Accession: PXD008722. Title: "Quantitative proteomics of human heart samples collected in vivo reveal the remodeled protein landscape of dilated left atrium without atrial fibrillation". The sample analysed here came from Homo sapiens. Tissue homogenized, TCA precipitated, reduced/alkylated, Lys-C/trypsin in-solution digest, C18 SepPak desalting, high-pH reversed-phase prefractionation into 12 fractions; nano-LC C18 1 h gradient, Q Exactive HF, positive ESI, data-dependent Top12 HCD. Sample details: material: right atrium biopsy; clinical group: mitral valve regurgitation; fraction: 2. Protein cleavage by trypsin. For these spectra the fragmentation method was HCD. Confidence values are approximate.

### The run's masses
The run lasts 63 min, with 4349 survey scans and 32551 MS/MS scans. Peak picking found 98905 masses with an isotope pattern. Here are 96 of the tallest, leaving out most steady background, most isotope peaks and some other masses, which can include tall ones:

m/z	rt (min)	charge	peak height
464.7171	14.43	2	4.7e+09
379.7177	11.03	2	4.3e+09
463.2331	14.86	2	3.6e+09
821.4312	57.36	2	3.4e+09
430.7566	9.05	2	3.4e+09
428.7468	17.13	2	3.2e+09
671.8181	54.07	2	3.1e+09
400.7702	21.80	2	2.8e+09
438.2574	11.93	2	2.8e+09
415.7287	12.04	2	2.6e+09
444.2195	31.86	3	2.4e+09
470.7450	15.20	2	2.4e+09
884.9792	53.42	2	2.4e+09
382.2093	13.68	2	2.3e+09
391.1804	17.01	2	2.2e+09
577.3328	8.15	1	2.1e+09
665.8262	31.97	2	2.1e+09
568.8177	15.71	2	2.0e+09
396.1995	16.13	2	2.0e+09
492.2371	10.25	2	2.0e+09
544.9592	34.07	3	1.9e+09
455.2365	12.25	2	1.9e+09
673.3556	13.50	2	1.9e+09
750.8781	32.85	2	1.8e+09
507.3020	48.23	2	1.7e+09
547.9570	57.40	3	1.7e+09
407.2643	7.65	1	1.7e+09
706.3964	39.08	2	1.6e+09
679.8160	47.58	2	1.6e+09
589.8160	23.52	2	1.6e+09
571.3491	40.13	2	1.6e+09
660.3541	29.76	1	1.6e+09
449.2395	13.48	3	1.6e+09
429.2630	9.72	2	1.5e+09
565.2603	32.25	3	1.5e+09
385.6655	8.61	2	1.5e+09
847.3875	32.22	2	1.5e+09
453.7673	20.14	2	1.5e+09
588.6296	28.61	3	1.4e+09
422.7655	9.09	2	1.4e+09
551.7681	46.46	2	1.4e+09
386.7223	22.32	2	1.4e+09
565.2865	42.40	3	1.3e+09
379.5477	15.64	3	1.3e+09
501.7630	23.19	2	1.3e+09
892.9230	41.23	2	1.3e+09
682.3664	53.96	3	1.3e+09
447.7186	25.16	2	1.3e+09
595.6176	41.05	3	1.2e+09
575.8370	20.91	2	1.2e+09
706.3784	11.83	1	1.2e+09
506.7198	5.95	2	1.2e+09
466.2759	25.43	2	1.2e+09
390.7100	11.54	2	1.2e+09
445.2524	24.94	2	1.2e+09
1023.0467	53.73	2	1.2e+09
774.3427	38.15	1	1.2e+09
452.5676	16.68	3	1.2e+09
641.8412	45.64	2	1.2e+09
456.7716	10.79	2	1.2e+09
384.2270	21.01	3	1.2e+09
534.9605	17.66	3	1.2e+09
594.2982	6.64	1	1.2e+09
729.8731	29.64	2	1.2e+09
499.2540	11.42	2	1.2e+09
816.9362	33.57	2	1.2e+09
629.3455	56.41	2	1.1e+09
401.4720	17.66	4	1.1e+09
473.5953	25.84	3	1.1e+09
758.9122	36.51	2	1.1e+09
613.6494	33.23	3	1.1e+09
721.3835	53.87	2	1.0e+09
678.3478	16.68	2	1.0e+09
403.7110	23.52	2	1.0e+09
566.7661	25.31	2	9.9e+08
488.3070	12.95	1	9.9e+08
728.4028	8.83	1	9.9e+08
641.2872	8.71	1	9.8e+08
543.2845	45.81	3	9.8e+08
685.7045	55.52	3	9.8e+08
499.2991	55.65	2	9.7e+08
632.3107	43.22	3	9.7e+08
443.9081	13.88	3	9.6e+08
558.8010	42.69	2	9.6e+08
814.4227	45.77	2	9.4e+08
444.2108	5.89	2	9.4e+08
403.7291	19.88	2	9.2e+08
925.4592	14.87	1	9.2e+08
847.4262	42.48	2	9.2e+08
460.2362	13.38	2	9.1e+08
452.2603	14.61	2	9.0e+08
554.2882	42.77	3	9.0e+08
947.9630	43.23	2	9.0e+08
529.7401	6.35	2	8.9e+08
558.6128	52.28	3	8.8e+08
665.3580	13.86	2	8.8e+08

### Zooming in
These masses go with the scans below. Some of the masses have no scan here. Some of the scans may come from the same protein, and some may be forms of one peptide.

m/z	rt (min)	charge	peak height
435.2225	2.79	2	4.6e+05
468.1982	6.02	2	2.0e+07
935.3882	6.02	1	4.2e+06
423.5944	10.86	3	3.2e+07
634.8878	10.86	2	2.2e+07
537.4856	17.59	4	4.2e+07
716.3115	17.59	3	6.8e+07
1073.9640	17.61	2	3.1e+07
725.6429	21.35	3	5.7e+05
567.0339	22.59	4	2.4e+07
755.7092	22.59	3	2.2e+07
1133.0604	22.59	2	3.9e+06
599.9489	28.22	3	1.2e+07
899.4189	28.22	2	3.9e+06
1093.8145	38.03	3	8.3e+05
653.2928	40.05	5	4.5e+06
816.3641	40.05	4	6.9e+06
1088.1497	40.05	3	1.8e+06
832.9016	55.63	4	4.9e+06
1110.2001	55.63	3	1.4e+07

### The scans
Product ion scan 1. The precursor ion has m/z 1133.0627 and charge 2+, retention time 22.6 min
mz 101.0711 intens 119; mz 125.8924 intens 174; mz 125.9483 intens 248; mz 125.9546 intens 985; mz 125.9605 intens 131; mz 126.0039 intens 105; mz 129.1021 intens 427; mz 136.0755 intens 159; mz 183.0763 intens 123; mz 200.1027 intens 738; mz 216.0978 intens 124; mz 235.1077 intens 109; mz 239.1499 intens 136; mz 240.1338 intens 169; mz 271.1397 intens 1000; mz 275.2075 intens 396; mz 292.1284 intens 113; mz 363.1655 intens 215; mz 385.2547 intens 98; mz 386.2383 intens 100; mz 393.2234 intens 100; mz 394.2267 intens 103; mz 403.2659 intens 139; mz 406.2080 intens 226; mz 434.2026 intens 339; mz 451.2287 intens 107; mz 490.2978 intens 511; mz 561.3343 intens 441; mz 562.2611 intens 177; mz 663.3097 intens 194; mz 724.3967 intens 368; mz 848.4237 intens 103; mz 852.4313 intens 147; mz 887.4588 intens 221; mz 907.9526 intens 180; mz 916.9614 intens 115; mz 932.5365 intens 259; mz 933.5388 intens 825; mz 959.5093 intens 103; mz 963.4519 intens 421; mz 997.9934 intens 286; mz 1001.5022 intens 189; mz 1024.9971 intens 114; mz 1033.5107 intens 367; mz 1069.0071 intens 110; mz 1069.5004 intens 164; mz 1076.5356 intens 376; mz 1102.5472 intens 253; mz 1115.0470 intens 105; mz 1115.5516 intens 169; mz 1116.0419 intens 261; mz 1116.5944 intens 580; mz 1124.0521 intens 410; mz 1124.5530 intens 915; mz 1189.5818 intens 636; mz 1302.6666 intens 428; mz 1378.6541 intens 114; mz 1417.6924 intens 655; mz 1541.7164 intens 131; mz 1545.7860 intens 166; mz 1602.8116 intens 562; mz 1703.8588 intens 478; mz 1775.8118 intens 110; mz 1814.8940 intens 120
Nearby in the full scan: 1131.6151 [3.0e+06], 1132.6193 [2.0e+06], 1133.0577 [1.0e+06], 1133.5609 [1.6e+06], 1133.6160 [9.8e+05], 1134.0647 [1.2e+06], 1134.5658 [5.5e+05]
Hits: {"AQAYQTGKDISTNYYASQKK": "near certain, 99%"}
Protein: Endoplasmin (HSP90B1, P14625)
Assigned peaks: Imm-Q (101.0711); y(1)-H2O (129.1021); Imm-Y (136.0755); b(2)-NH3 (183.0763); b(2) (200.1027); int. TN (216.0978); int. AY (235.1077); b(3) (271.1397); y(2) (275.2075); int. YQ (292.1284); int. QAY (363.1655); y(3)-H2O (385.2547); y(3)-NH3 (386.2383); y(3) (403.2659); a(4) (406.2080); b(4) (434.2026); y(4) (490.2978); y(5) (561.3343); b(5) (562.2611); b(6) (663.3097); y(6) (724.3967); b(8) (848.4237); y(15)^2 (852.4313); y(7) (887.4588); y(16)-NH3^2 (907.9526); b(9) (963.4519); y(17)^2 (997.9934); y(8) (1001.5022); y(18)-NH3^2 (1024.9971); y(18)^2 (1033.5107); b(10) (1076.5356); y(9) (1102.5472); precursor-H2O^2 (1124.0521); precursor-NH3^2 (1124.5530); y(10) (1189.5818); y(11) (1302.6666); b(13) (1378.6541); y(12) (1417.6924); b(14) (1541.7164); y(13) (1545.7860); y(14) (1602.8116); y(15) (1703.8588); b(16) (1775.8118); y(16)-NH3 (1814.8940)

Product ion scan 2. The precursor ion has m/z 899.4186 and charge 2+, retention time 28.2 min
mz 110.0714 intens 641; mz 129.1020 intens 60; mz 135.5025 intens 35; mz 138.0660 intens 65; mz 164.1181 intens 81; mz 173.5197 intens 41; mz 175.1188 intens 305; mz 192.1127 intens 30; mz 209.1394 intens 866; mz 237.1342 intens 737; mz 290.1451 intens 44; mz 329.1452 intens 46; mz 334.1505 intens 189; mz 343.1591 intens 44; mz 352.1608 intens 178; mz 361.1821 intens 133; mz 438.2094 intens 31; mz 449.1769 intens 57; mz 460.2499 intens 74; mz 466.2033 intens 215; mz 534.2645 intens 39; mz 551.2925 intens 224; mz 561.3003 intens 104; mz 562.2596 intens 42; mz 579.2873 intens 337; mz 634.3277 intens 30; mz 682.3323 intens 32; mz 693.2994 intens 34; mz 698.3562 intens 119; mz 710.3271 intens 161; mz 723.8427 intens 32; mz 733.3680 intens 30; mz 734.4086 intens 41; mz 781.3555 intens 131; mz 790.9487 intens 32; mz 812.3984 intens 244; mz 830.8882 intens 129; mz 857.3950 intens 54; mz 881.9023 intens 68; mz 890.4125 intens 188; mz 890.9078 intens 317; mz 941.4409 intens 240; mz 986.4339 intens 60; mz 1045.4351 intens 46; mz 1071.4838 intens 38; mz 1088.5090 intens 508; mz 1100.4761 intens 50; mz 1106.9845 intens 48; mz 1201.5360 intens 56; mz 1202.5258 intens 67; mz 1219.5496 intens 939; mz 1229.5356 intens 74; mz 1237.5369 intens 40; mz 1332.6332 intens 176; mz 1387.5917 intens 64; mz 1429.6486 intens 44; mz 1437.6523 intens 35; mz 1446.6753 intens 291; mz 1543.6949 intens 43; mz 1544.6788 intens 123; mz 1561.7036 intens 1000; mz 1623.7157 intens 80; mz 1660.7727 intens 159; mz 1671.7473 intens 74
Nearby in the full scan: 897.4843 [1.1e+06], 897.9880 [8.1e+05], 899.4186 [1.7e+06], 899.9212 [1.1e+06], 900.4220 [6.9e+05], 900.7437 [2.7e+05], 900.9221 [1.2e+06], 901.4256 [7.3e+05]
Hits: {"HVDNIMFENHTVADR": "near certain, 99%"}
Protein: Nuclear protein localization protein 4 homolog (NPLOC4, Q8TAT6)
Assigned peaks: Imm-H (110.0714); y(1) (175.1188); a(2) (209.1394); b(2) (237.1342); y(2) (290.1451); int. VDN (329.1452); b(3)-H2O (334.1505); int. DNI (343.1591); b(3) (352.1608); y(3) (361.1821); a(4) (438.2094); b(4)-NH3 (449.1769); y(4) (460.2499); b(4) (466.2033); a(5) (551.2925); y(5) (561.3003); b(5)-NH3 (562.2596); b(5) (579.2873); a(6) (682.3323); b(6)-NH3 (693.2994); y(6) (698.3562); b(6) (710.3271); y(12)^2 (723.8427); y(13)^2 (781.3555); y(7) (812.3984); y(14)^2 (830.8882); b(7) (857.3950); precursor-H2O^2 (890.4125); precursor-NH3^2 (890.9078); y(8) (941.4409); b(8) (986.4339); y(9)-NH3 (1071.4838); y(9) (1088.5090); b(9) (1100.4761); y(10)-H2O (1201.5360); y(10)-NH3 (1202.5258); y(10) (1219.5496); b(10) (1237.5369); y(11) (1332.6332); y(12)-NH3 (1429.6486); b(12) (1437.6523); y(12) (1446.6753); y(13)-H2O (1543.6949); y(13)-NH3 (1544.6788); y(13) (1561.7036); b(14) (1623.7157); y(14) (1660.7727)

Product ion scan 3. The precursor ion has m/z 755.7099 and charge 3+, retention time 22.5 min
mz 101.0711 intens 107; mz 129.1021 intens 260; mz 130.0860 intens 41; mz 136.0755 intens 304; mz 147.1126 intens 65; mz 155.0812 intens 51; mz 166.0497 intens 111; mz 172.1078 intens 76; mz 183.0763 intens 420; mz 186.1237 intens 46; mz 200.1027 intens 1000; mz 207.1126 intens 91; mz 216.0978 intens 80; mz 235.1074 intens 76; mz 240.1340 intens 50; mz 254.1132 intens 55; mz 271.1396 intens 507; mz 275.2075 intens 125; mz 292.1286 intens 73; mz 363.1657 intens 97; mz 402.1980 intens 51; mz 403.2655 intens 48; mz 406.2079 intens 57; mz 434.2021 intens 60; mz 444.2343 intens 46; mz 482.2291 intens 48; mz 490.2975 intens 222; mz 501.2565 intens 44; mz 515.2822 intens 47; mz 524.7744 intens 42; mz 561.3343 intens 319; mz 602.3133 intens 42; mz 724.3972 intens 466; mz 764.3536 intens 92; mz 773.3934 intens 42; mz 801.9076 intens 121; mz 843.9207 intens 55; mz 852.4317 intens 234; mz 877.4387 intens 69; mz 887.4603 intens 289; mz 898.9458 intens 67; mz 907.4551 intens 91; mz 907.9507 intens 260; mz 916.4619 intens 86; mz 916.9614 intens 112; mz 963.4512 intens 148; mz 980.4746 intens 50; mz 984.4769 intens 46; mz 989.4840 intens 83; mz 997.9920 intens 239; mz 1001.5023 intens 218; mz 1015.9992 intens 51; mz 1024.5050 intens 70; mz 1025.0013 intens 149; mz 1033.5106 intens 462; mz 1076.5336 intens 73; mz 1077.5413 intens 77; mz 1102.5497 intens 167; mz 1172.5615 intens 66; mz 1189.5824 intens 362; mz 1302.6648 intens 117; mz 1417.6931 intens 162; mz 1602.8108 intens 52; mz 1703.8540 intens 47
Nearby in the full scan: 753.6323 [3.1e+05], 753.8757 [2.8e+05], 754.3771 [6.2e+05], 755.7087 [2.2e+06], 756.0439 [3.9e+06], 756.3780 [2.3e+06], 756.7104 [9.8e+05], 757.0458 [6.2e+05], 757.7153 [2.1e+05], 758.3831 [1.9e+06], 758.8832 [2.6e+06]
Same neutral mass as scan 1, at another charge and at about the same time. The peaks in common include that scan's y(10), y(11), y(12), y(14), y(15), y(15)^2, y(17)^2 and y(18)^2.
Hits: {"AQAYQTGKDISTNYYASQKK": "near certain, 99%"}
Protein: Endoplasmin (HSP90B1, P14625)
Assigned peaks: Imm-Q (101.0711); y(1)-H2O (129.1021); y(1)-NH3 (130.0860); Imm-Y (136.0755); y(1) (147.1126); a(2) (172.1078); b(2)-NH3 (183.0763); int. GK (186.1237); b(2) (200.1027); int. AY-CO (207.1126); int. TN (216.0978); int. AY (235.1074); b(3)-NH3 (254.1132); b(3) (271.1396); y(2) (275.2075); int. YQ (292.1286); int. QAY (363.1657); int. TGKD (402.1980); y(3) (403.2655); a(4) (406.2079); b(4) (434.2021); y(7)^2 (444.2343); b(9)^2 (482.2291); y(4) (490.2975); y(8)^2 (501.2565); y(5) (561.3343); y(6) (724.3972); y(13)^2 (773.3934); y(14)^2 (801.9076); y(15)-NH3^2 (843.9207); y(15)^2 (852.4317); y(7) (887.4603); y(16)-H2O^2 (907.4551); y(16)-NH3^2 (907.9507); y(16)^2 (916.4619); y(16)^2 isotope (916.9614); b(9) (963.4512); y(8)-NH3 (984.4769); y(17)-NH3^2 (989.4840); y(17)^2 (997.9920); y(8) (1001.5023); y(18)-H2O^2 (1024.5050); y(18)-NH3^2 (1025.0013); y(18)^2 (1033.5106); b(10) (1076.5336); b(10) isotope (1077.5413); y(9) (1102.5497); y(10)-NH3 (1172.5615); y(10) (1189.5824); y(11) (1302.6648); y(12) (1417.6931); y(14) (1602.8108); y(15) (1703.8540)

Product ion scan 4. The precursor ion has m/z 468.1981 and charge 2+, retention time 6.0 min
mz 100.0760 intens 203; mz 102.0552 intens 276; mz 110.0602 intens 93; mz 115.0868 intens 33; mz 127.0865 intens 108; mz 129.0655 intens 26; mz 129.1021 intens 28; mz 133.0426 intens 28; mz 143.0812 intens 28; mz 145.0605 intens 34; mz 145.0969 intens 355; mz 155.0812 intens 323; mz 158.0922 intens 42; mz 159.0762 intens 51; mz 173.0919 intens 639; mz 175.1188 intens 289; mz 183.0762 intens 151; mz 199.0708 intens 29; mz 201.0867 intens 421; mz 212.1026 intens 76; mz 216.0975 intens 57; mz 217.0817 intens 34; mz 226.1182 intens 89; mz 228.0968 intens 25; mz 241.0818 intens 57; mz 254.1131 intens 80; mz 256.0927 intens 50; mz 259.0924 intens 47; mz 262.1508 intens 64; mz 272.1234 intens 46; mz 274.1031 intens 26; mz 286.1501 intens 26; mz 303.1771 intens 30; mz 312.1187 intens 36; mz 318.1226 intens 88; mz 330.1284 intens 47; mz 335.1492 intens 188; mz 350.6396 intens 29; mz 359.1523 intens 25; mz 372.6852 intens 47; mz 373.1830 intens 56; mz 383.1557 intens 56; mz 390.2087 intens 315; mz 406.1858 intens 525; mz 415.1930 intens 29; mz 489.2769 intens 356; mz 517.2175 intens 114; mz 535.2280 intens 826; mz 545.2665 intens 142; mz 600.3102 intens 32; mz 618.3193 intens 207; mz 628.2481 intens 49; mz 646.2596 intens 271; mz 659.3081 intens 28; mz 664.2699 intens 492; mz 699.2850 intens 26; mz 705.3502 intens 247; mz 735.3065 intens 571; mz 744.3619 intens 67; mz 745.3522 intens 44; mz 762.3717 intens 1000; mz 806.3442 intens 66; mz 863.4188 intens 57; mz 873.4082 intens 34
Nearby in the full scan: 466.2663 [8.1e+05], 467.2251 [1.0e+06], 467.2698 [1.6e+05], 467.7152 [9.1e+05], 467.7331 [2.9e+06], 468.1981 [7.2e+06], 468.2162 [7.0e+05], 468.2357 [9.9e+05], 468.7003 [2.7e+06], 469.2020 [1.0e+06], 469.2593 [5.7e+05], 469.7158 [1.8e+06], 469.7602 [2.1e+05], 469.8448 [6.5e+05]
Hits: {"EAAEEAC(cam)R": "near certain, 99%"}
Protein: Mitochondrial intermediate peptidase (MIPEP, Q99797)
Assigned peaks: a(1) (102.0552); int. AA-CO (115.0868); Imm-C(cam) (133.0426); int. AA (143.0812); y(1)-NH3 (158.0922); a(2) (173.0919); y(1) (175.1188); b(2)-H2O (183.0762); b(2) (201.0867); int. EE-H2O (241.0818); b(3)-H2O (254.1131); int. EE (259.0924); b(3) (272.1234); int. AEE-H2O (312.1187); y(2)-NH3 (318.1226); int. AEE (330.1284); y(2) (335.1492); y(6)-H2O^2 (359.1523); b(4)-H2O (383.1557); y(3) (406.1858); y(4)-H2O (517.2175); y(4) (535.2280); y(5)-H2O (646.2596); y(5) (664.2699); y(6) (735.3065); y(7) (806.3442)

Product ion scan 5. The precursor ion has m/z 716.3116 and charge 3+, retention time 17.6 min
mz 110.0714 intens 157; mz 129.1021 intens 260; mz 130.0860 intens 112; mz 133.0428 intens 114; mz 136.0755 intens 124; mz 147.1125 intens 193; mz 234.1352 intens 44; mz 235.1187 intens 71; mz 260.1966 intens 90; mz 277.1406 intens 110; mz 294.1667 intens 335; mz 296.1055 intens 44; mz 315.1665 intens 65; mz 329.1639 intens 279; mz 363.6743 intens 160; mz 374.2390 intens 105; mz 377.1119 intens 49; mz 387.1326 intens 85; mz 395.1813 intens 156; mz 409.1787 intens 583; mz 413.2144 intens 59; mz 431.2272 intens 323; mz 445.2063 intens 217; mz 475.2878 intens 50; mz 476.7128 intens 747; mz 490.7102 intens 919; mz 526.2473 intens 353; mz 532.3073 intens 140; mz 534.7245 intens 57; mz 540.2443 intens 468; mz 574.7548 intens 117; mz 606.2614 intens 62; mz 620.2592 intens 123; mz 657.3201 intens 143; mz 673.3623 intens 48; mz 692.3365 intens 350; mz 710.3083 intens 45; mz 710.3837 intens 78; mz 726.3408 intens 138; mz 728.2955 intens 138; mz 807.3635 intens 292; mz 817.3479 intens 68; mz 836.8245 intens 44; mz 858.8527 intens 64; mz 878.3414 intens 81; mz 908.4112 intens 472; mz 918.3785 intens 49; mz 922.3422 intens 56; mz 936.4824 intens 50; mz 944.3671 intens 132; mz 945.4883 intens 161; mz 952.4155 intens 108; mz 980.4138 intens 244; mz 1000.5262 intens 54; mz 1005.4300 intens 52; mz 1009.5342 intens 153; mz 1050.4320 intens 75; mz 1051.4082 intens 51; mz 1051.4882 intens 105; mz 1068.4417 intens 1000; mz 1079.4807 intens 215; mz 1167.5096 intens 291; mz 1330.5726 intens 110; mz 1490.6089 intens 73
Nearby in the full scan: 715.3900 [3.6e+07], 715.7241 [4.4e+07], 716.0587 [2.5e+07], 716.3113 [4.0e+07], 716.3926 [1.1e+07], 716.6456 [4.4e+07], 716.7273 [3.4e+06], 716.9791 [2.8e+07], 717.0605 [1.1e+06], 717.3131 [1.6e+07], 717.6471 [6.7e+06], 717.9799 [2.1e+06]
Hits: {"HRHPEC(cam)YVC(cam)TDC(cam)GTNLK": "near certain, 99%"}
Protein: PDZ and LIM domain protein 1 (PDLIM1, O00151)
Assigned peaks: Imm-H (110.0714); y(1)-H2O (129.1021); y(1)-NH3 (130.0860); Imm-C(cam) (133.0428); Imm-Y (136.0755); y(1) (147.1125); int. HP (235.1187); y(2) (260.1966); b(2)-NH3 (277.1406); b(2) (294.1667); b(5)^2 (329.1639); y(3) (374.2390); int. C(cam)TD (377.1119); int. PEC(cam) (387.1326); y(7)-H2O^2 (395.1813); b(6)^2 (409.1787); b(3)-H2O (413.2144); b(3) (431.2272); y(4) (475.2878); b(7)^2 (490.7102); y(5) (532.3073); y(9)^2 (534.7245); b(8)^2 (540.2443); b(9)^2 (620.2592); b(5) (657.3201); y(6) (692.3365); precursor-H2O^3 (710.3083); b(11)^2 (728.2955); y(7) (807.3635); b(6) (817.3479); b(13)^2 (836.8245); y(14)^2 (858.8527); b(14)-H2O^2 (878.3414); y(8) (908.4112); y(15)-H2O^2 (918.3785); b(15)^2 (944.3671); a(7) (952.4155); b(7) (980.4138); y(16)^2 (1005.4300); y(9)-H2O (1050.4320); y(9)-NH3 (1051.4082); a(8) (1051.4882); y(9) (1068.4417); b(8) (1079.4807); y(10) (1167.5096); y(11) (1330.5726); y(12) (1490.6089)

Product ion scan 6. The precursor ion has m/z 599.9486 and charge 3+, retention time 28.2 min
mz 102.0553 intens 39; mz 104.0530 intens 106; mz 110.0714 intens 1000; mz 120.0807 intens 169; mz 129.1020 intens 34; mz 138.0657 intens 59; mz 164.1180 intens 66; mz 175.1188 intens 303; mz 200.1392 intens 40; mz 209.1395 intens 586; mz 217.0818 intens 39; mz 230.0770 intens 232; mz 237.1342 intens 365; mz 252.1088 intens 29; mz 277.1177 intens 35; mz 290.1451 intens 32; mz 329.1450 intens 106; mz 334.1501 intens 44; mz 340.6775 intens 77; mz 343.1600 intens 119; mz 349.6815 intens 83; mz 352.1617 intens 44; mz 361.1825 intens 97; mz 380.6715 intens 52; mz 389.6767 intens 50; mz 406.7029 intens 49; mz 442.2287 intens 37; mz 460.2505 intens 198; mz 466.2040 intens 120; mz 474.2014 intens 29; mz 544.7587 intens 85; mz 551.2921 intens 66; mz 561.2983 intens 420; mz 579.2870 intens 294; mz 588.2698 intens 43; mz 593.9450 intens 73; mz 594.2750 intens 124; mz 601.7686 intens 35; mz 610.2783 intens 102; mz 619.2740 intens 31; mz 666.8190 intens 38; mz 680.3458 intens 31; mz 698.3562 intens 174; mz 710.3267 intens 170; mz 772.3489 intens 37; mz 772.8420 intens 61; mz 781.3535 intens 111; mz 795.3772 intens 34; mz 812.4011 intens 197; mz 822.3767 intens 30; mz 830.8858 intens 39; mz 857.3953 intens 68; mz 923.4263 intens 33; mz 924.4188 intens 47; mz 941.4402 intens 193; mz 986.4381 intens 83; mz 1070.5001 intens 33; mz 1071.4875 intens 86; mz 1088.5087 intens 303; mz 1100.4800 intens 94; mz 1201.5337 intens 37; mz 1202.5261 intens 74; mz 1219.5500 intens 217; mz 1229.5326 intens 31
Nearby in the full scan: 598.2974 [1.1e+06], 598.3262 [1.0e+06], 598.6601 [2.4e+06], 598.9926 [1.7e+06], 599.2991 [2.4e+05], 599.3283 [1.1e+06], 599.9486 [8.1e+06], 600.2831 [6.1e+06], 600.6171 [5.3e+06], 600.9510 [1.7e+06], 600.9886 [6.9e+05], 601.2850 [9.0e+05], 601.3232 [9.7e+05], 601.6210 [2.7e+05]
The same neutral mass as scan 2, at another charge and at about the same time. Shared peaks include scan 2's y(5), y(6), y(7), y(8), y(9), y(10), y(13)^2 and y(14)^2.
Hits: {"HVDNIMFENHTVADR": "near certain, 99%"}
Protein: Nuclear protein localization protein 4 homolog (NPLOC4, Q8TAT6)
Assigned peaks: Imm-E (102.0553); Imm-M (104.0530); Imm-H (110.0714); Imm-F (120.0807); y(1) (175.1188); a(2) (209.1395); int. DN (230.0770); b(2) (237.1342); int. NH (252.1088); int. FE (277.1177); y(2) (290.1451); int. VDN (329.1450); b(3)-H2O (334.1501); y(6)-H2O^2 (340.6775); int. DNI (343.1600); y(6)^2 (349.6815); b(3) (352.1617); y(3) (361.1825); y(7)^2 (406.7029); int. VDNI (442.2287); y(4) (460.2505); b(4) (466.2040); int. DNIM (474.2014); y(9)^2 (544.7587); a(5) (551.2921); y(5) (561.2983); b(5) (579.2870); precursor-H2O^3 (593.9450); precursor-NH3^3 (594.2750); y(10)-NH3^2 (601.7686); y(10)^2 (610.2783); b(10)^2 (619.2740); y(11)^2 (666.8190); y(6)-H2O (680.3458); y(6) (698.3562); b(6) (710.3267); y(13)-H2O^2 (772.3489); y(13)-NH3^2 (772.8420); y(13)^2 (781.3535); y(7)-NH3 (795.3772); y(7) (812.4011); y(14)-NH3^2 (822.3767); y(14)^2 (830.8858); b(7) (857.3953); y(8)-H2O (923.4263); y(8)-NH3 (924.4188); y(8) (941.4402); b(8) (986.4381); y(9)-H2O (1070.5001); y(9)-NH3 (1071.4875); y(9) (1088.5087); b(9) (1100.4800); y(10)-H2O (1201.5337); y(10)-NH3 (1202.5261); y(10) (1219.5500)

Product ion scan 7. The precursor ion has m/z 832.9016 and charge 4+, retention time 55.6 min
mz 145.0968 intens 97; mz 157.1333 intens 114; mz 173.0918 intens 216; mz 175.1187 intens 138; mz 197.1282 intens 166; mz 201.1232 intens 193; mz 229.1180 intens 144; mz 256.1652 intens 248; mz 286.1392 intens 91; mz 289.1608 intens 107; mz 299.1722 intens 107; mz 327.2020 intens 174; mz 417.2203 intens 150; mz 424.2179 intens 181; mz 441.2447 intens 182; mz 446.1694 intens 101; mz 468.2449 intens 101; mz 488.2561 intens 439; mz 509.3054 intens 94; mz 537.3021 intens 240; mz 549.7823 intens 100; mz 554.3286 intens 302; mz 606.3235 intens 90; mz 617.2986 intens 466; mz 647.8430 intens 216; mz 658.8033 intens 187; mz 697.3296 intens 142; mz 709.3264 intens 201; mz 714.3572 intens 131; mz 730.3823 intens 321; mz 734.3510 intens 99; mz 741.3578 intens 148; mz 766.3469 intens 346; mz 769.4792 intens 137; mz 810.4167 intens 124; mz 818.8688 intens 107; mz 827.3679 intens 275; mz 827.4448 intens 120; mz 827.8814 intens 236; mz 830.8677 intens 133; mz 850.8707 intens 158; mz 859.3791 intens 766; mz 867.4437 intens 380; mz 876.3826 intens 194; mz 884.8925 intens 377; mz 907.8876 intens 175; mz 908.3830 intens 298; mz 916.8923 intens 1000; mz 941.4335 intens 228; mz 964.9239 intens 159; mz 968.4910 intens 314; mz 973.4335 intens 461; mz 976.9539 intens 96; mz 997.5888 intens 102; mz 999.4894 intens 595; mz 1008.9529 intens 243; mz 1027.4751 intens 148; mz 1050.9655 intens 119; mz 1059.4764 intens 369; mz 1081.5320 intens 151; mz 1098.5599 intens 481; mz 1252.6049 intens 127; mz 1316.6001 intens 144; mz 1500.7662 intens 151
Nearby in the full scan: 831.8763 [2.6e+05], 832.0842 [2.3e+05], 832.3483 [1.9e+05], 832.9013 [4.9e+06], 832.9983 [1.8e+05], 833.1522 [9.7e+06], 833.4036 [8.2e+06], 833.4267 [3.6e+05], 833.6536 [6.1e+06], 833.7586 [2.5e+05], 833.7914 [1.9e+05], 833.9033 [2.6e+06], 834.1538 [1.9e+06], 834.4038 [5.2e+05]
Hits: {"AALANLC(cam)IGDVITAIDGENTSNM(ox)THLEAQNR": "near certain, 99%"}
Protein: PDZ and LIM domain protein 1 (PDLIM1, O00151)
Assigned peaks: int. TA-CO (145.0968); int. TA (173.0918); y(1) (175.1187); int. ID-CO (201.1232); int. ID (229.1180); b(3) (256.1652); int. IGD (286.1392); y(2) (289.1608); int. LAN (299.1722); b(4) (327.2020); y(3) (417.2203); b(5)-NH3 (424.2179); b(5) (441.2447); int. C(cam)IGD (446.1694); y(4) (488.2561); b(6)-NH3 (537.3021); b(6) (554.3286); y(5) (617.2986); y(11)^2 (658.8033); b(7)-NH3 (697.3296); y(12)^2 (709.3264); b(7) (714.3572); y(6) (730.3823); y(13)-CH4SO^2 (734.3510); y(13)^2 (766.3469); b(8)-NH3 (810.4167); b(8) (827.4448); y(14)^2 (830.8677); y(15)-NH3^2 (850.8707); y(15)^2 (859.3791); y(7) (867.4437); y(16)-CH4SO^2 (884.8925); y(16)-H2O^2 (907.8876); y(16)-NH3^2 (908.3830); y(16)^2 (916.8923); y(17)-CH4SO^2 (941.4335); y(17)-NH3^2 (964.9239); y(8) (968.4910); y(17)^2 (973.4335); y(18)-CH4SO^2 (976.9539); b(10) (999.4894); y(18)^2 (1008.9529); y(19)-CH4SO^2 (1027.4751); y(19)-NH3^2 (1050.9655); y(19)^2 (1059.4764); b(11)-NH3 (1081.5320); b(11) (1098.5599); y(11)-CH4SO (1252.6049); y(11) (1316.6001)

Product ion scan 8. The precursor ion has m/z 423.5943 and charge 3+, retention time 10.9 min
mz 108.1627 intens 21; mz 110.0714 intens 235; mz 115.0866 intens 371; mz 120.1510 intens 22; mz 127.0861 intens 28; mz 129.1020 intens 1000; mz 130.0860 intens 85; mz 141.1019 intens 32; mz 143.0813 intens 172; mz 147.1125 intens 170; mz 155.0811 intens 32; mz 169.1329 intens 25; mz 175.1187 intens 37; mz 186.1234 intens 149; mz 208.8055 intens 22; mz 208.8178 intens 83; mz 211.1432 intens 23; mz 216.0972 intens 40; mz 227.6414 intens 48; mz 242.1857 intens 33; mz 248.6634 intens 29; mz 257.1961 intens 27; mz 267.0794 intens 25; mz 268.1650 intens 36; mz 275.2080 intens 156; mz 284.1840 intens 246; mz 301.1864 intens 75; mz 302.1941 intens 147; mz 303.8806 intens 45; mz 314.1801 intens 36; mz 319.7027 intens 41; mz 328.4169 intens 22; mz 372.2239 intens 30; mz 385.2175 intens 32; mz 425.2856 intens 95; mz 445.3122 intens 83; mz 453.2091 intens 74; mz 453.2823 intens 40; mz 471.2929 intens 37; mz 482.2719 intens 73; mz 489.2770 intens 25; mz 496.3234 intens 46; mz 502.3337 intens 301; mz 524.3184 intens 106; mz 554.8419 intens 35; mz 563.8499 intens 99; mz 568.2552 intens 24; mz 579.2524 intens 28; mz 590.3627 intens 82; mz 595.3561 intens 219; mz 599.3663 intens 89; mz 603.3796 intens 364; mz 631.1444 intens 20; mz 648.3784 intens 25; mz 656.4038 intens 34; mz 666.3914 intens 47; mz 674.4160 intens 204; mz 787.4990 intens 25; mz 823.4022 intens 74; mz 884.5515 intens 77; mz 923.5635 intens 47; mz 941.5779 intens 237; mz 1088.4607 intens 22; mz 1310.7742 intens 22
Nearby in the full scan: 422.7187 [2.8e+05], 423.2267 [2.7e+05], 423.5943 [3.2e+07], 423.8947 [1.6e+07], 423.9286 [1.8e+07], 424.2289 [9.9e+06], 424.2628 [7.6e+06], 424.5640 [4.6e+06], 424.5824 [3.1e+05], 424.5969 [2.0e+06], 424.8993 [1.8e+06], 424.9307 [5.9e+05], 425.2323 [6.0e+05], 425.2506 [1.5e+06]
Hits: {"AAGKGPLATGGIKK": "near certain, 99%"}
Protein: Translation machinery-associated protein 7 (TMA7, Q9Y2S6)
Assigned peaks: a(2) (115.0866); int. GP-CO (127.0861); y(1)-H2O (129.1020); y(1)-NH3 (130.0860); b(2) (143.0813); y(1) (147.1125); int. GP (155.0811); int. GK (186.1234); int. PL (211.1432); int. TGG (216.0972); int. IK (242.1857); y(2)-H2O (257.1961); int. GPL (268.1650); y(2) (275.2080); y(6)^2 (302.1941); int. AGKG (314.1801); b(5) (385.2175); y(4) (445.3122); y(10)^2 (471.2929); b(6) (482.2719); b(12)-NH3^2 (489.2770); y(5) (502.3337); y(12)-H2O^2 (554.8419); y(12)^2 (563.8499); y(13)-H2O^2 (590.3627); b(7) (595.3561); y(13)^2 (599.3663); y(6) (603.3796); b(8)-H2O (648.3784); y(7)-H2O (656.4038); b(8) (666.3914); y(7) (674.4160); y(8) (787.4990); y(9) (884.5515); y(10)-H2O (923.5635); y(10) (941.5779)

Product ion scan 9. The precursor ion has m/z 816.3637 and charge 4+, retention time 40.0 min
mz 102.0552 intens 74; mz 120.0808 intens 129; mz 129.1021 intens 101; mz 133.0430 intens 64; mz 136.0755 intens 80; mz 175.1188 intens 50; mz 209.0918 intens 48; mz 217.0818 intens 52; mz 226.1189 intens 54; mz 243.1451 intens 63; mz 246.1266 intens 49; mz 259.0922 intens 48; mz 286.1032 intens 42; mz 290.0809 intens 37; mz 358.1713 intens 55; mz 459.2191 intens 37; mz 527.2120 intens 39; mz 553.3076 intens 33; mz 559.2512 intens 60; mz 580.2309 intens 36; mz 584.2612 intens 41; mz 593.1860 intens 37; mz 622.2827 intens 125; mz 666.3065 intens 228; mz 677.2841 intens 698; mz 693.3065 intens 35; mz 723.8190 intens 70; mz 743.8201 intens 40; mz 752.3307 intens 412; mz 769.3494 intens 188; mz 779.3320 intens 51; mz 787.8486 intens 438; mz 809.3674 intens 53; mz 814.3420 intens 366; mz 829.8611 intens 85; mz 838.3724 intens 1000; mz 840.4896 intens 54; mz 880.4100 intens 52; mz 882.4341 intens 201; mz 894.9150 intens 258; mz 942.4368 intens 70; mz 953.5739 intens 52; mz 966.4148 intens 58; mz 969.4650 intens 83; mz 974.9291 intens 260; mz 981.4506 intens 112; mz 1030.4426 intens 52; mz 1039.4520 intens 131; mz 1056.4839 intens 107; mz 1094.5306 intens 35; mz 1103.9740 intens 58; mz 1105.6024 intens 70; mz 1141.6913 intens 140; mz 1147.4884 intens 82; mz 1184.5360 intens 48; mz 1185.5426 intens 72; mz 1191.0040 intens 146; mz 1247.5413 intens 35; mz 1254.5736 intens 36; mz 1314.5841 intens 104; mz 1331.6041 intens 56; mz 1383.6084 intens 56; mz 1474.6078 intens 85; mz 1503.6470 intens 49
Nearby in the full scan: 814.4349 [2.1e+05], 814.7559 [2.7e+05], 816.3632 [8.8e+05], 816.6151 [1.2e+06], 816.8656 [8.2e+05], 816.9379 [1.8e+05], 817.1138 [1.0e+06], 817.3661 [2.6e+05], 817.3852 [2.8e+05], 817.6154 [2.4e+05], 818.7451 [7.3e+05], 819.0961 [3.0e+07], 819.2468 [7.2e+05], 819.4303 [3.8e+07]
Hits: {"NKDTYFLSSEEC(cam)ITAGDFQNKHPNMC(cam)R": "near certain, 99%"}
Protein: Nuclear protein localization protein 4 homolog (NPLOC4, Q8TAT6)
Assigned peaks: Imm-E (102.0552); Imm-F (120.0808); Imm-C(cam) (133.0430); Imm-Y (136.0755); y(1) (175.1188); int. DT (217.0818); b(2)-NH3 (226.1189); b(2) (243.1451); int. EE (259.0922); int. EC(cam) (290.0809); b(3) (358.1713); b(4) (459.2191); int. DTYF (527.2120); y(14)^3 (559.2512); y(4) (580.2309); b(5) (622.2827); y(10)^2 (666.3065); y(5) (677.2841); y(17)^3 (693.3065); y(11)^2 (723.8190); y(12)-NH3^2 (743.8201); y(12)^2 (752.3307); b(6) (769.3494); y(13)-NH3^2 (779.3320); y(13)^2 (787.8486); y(6) (814.3420); y(14)-NH3^2 (829.8611); y(14)^2 (838.3724); b(7) (882.4341); y(15)^2 (894.9150); y(7) (942.4368); b(17)^2 (966.4148); b(8) (969.4650); y(16)^2 (974.9291); y(17)-H2O^2 (1030.4426); y(17)^2 (1039.4520); b(19)^2 (1103.9740); y(19)^2 (1147.4884); y(9) (1184.5360); b(10) (1185.5426); y(20)^2 (1191.0040); y(21)^2 (1247.5413); b(11) (1314.5841); y(10) (1331.6041); b(12) (1474.6078); y(12) (1503.6470)

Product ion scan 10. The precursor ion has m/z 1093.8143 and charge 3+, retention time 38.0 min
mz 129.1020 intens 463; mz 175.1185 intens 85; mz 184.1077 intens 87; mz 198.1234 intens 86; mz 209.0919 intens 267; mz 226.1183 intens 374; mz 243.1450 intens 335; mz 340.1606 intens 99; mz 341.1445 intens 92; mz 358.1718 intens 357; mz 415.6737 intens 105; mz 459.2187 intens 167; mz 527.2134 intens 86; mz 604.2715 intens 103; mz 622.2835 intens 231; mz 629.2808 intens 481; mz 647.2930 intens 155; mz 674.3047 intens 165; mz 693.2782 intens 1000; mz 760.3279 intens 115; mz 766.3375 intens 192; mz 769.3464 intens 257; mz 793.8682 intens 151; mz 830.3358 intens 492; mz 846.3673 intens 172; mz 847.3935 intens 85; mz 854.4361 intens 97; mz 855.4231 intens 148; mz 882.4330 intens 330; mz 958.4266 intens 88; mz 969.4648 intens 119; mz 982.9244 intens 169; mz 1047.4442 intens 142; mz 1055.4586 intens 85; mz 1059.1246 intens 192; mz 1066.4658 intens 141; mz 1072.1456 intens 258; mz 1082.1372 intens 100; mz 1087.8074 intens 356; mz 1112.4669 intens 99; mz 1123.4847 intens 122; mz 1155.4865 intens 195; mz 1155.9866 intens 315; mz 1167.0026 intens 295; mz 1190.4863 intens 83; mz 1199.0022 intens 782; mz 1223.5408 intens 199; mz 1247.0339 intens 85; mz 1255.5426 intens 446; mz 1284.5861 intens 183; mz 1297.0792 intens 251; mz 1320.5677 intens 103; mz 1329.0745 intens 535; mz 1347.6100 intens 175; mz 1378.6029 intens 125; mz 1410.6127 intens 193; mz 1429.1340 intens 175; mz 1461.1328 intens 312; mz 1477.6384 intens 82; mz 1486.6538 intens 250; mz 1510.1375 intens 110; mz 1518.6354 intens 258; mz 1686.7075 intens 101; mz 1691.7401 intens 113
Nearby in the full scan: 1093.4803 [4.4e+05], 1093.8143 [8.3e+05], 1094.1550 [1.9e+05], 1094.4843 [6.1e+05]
Hits: {"NKDTYFLSSEEC(cam)ITAGDFQNKHPNM(ox)C(cam)R at M+1": "very likely, 90%", "NKDTYFLSSEEC(cam)ITAGDFQNKHP(ox)NMC(cam)R at M+1": "long shot, 5%"}
Protein: Nuclear protein localization protein 4 homolog (NPLOC4, Q8TAT6)
Assigned peaks under the best match: y(1) (175.1185); b(2)-NH3 (226.1183); b(2) (243.1450); b(3)-H2O (340.1606); b(3)-NH3 (341.1445); b(3) (358.1718); y(6)^2 (415.6737); b(4) (459.2187); int. DTYF (527.2134); b(5)-H2O (604.2715); b(5) (622.2835); y(5)-CH4SO (629.2808); y(10)^2 (674.3047); y(5) (693.2782); y(12)^2 (760.3279); y(6)-CH4SO (766.3375); b(6) (769.3464); y(6) (830.3358); y(14)^2 (846.3673); a(7) (854.4361); b(7) (882.4330); y(7) (958.4266); b(8) (969.4648); y(16)^2 (982.9244); y(17)^2 (1047.4442); y(8)-NH3 (1055.4586); precursor-CH4SO^3 (1072.1456); precursor-NH3^3 (1087.8074); y(19)-CH4SO^2 (1123.4847); y(19)^2 (1155.4865); y(19)^2 isotope (1155.9866); y(20)-CH4SO^2 (1167.0026); y(20)-NH3^2 (1190.4863); y(20)^2 (1199.0022); y(21)-CH4SO^2 (1223.5408); y(21)-NH3^2 (1247.0339); y(21)^2 (1255.5426); b(22)-H2O^2 (1284.5861); y(22)-CH4SO^2 (1297.0792); y(22)-NH3^2 (1320.5677); y(22)^2 (1329.0745); y(10) (1347.6100); y(23)-CH4SO^2 (1378.6029); y(23)^2 (1410.6127); y(24)-CH4SO^2 (1429.1340); y(24)^2 (1461.1328); y(25)-CH4SO^2 (1486.6538); y(25)-NH3^2 (1510.1375); y(25)^2 (1518.6354); y(14) (1691.7401)

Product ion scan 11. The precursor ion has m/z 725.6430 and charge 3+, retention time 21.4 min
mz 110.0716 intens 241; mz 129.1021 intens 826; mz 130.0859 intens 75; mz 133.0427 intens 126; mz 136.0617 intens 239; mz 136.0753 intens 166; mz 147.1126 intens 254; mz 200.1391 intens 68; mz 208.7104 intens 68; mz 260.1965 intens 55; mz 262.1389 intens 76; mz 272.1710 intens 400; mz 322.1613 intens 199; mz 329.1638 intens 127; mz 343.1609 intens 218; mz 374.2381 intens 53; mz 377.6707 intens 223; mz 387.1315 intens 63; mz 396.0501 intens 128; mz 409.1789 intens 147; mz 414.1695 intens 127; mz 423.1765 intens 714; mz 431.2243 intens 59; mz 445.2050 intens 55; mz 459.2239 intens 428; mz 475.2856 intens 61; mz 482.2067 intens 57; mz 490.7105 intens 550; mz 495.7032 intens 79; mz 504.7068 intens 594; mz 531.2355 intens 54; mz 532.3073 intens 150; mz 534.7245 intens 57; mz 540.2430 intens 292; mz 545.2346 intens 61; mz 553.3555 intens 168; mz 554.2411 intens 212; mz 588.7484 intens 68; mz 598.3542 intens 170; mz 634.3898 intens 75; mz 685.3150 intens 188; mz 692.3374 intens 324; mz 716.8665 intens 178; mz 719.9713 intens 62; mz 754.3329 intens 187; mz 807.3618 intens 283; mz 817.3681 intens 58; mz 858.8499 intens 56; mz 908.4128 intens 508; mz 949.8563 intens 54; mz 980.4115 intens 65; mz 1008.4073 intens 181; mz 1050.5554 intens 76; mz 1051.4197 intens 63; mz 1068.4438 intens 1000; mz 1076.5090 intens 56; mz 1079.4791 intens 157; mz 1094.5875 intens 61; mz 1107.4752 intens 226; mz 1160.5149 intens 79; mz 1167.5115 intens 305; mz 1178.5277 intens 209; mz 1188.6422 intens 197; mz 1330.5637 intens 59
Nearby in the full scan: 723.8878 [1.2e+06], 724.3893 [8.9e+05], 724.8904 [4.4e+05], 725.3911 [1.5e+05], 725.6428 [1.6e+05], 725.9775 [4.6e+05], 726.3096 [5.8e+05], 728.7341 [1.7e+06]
Against scan 5, the neutral mass is about 27.99 Da heavier. The peaks in common include that scan's y(6), y(7), y(8), y(9), y(9)^2, y(10), y(11) and y(14)^2. Moved by the same mass, divided by the ion's charge: scan 5's b(2) to 322.1613, b(3) to 459.2239, b(5) to 685.3150, b(5)^2 to 343.1609, b(6)^2 to 423.1765.
Hits: {"(fo)-HRHPEC(cam)YVC(cam)TDC(cam)GTNLK": "likely, 80%"}
Protein: PDZ and LIM domain protein 1 (PDLIM1, O00151), if the peptide is right
Assigned peaks: Imm-H (110.0716); y(1)-H2O (129.1021); y(1)-NH3 (130.0859); Imm-C(cam) (133.0427); Imm-Y (136.0753); y(1) (147.1126); y(2) (260.1965); b(2) (322.1613); b(5)^2 (343.1609); y(3) (374.2381); int. PEC(cam) (387.1315); b(6)-H2O^2 (414.1695); b(6)^2 (423.1765); a(3) (431.2243); b(3) (459.2239); y(4) (475.2856); b(7)-H2O^2 (495.7032); b(7)^2 (504.7068); y(5) (532.3073); y(9)^2 (534.7245); b(8)-H2O^2 (545.2346); b(8)^2 (554.2411); b(5) (685.3150); y(6) (692.3374); precursor-NH3^3 (719.9713); y(7) (807.3618); y(14)^2 (858.8499); y(8) (908.4128); b(15)-NH3^2 (949.8563); a(7) (980.4115); b(7) (1008.4073); y(9)-NH3 (1051.4197); y(9) (1068.4438); a(8) (1079.4791); b(8) (1107.4752); y(10) (1167.5115); y(11) (1330.5637)

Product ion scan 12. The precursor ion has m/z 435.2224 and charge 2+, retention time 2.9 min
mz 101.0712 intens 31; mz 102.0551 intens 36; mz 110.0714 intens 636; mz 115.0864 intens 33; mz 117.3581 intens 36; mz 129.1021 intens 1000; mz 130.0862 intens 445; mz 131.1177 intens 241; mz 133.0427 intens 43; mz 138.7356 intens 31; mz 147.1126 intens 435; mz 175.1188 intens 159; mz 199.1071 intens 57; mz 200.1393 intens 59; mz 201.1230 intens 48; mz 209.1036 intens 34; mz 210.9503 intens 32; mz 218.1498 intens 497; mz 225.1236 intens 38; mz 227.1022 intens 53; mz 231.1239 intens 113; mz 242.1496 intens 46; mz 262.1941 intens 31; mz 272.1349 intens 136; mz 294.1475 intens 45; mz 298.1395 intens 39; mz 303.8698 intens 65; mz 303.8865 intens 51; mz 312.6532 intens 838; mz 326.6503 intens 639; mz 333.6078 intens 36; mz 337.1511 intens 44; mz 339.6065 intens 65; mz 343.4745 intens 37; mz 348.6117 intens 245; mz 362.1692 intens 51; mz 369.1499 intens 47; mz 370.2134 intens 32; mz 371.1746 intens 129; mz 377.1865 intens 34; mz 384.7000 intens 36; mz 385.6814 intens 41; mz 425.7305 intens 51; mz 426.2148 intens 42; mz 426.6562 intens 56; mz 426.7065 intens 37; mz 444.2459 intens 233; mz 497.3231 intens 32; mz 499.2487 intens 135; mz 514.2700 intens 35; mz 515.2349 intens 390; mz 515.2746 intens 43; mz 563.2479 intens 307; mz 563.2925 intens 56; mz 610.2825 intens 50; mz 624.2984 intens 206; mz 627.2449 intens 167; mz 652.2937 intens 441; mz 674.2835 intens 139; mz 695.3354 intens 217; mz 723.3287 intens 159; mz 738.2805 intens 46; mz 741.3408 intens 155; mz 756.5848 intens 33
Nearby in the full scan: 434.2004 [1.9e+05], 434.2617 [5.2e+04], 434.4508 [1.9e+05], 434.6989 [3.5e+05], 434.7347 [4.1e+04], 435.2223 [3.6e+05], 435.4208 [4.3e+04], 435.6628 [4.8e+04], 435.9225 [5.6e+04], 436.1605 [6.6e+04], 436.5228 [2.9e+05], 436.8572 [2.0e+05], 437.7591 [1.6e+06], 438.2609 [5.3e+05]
Hits: unidentified

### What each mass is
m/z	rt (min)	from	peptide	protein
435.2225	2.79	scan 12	unknown	-
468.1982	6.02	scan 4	EAAEEAC(cam)R	MIPEP
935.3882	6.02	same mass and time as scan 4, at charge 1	EAAEEAC(cam)R	MIPEP
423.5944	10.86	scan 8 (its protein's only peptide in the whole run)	AAGKGPLATGGIKK	TMA7 (rests on one peptide)
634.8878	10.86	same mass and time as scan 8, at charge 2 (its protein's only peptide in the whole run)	AAGKGPLATGGIKK	TMA7 (rests on one peptide)
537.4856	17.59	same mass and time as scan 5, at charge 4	HRHPEC(cam)YVC(cam)TDC(cam)GTNLK	PDLIM1
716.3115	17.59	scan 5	HRHPEC(cam)YVC(cam)TDC(cam)GTNLK	PDLIM1
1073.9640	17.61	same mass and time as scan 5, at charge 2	HRHPEC(cam)YVC(cam)TDC(cam)GTNLK	PDLIM1
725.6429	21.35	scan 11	(fo)-HRHPEC(cam)YVC(cam)TDC(cam)GTNLK (uncertain)	PDLIM1, if the peptide is right
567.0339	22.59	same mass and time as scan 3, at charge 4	AQAYQTGKDISTNYYASQKK	HSP90B1
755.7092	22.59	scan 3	AQAYQTGKDISTNYYASQKK	HSP90B1
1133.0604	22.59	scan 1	AQAYQTGKDISTNYYASQKK	HSP90B1
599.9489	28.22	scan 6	HVDNIMFENHTVADR	NPLOC4
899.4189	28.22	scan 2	HVDNIMFENHTVADR	NPLOC4
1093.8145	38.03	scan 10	NKDTYFLSSEEC(cam)ITAGDFQNKHPNM(ox)C(cam)R at M+1 (site uncertain)	NPLOC4
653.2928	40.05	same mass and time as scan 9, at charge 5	NKDTYFLSSEEC(cam)ITAGDFQNKHPNMC(cam)R	NPLOC4
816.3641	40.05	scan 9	NKDTYFLSSEEC(cam)ITAGDFQNKHPNMC(cam)R	NPLOC4
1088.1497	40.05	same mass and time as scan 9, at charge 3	NKDTYFLSSEEC(cam)ITAGDFQNKHPNMC(cam)R	NPLOC4
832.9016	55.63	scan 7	AALANLC(cam)IGDVITAIDGENTSNM(ox)THLEAQNR	PDLIM1
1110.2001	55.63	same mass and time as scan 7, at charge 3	AALANLC(cam)IGDVITAIDGENTSNM(ox)THLEAQNR	PDLIM1

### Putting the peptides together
- Scans 2, 6, 9 and 10: 2 peptides of Nuclear protein localization protein 4 homolog (NPLOC4, Q8TAT6). These scans cover residues 222-236 and 330-356 of its 608 residues.
- Scans 5 and 7: 2 peptides of PDZ and LIM domain protein 1 (PDLIM1, O00151). These scans cover residues 39-69 and 278-294 of its 329 residues. Scan 11 may belong here too.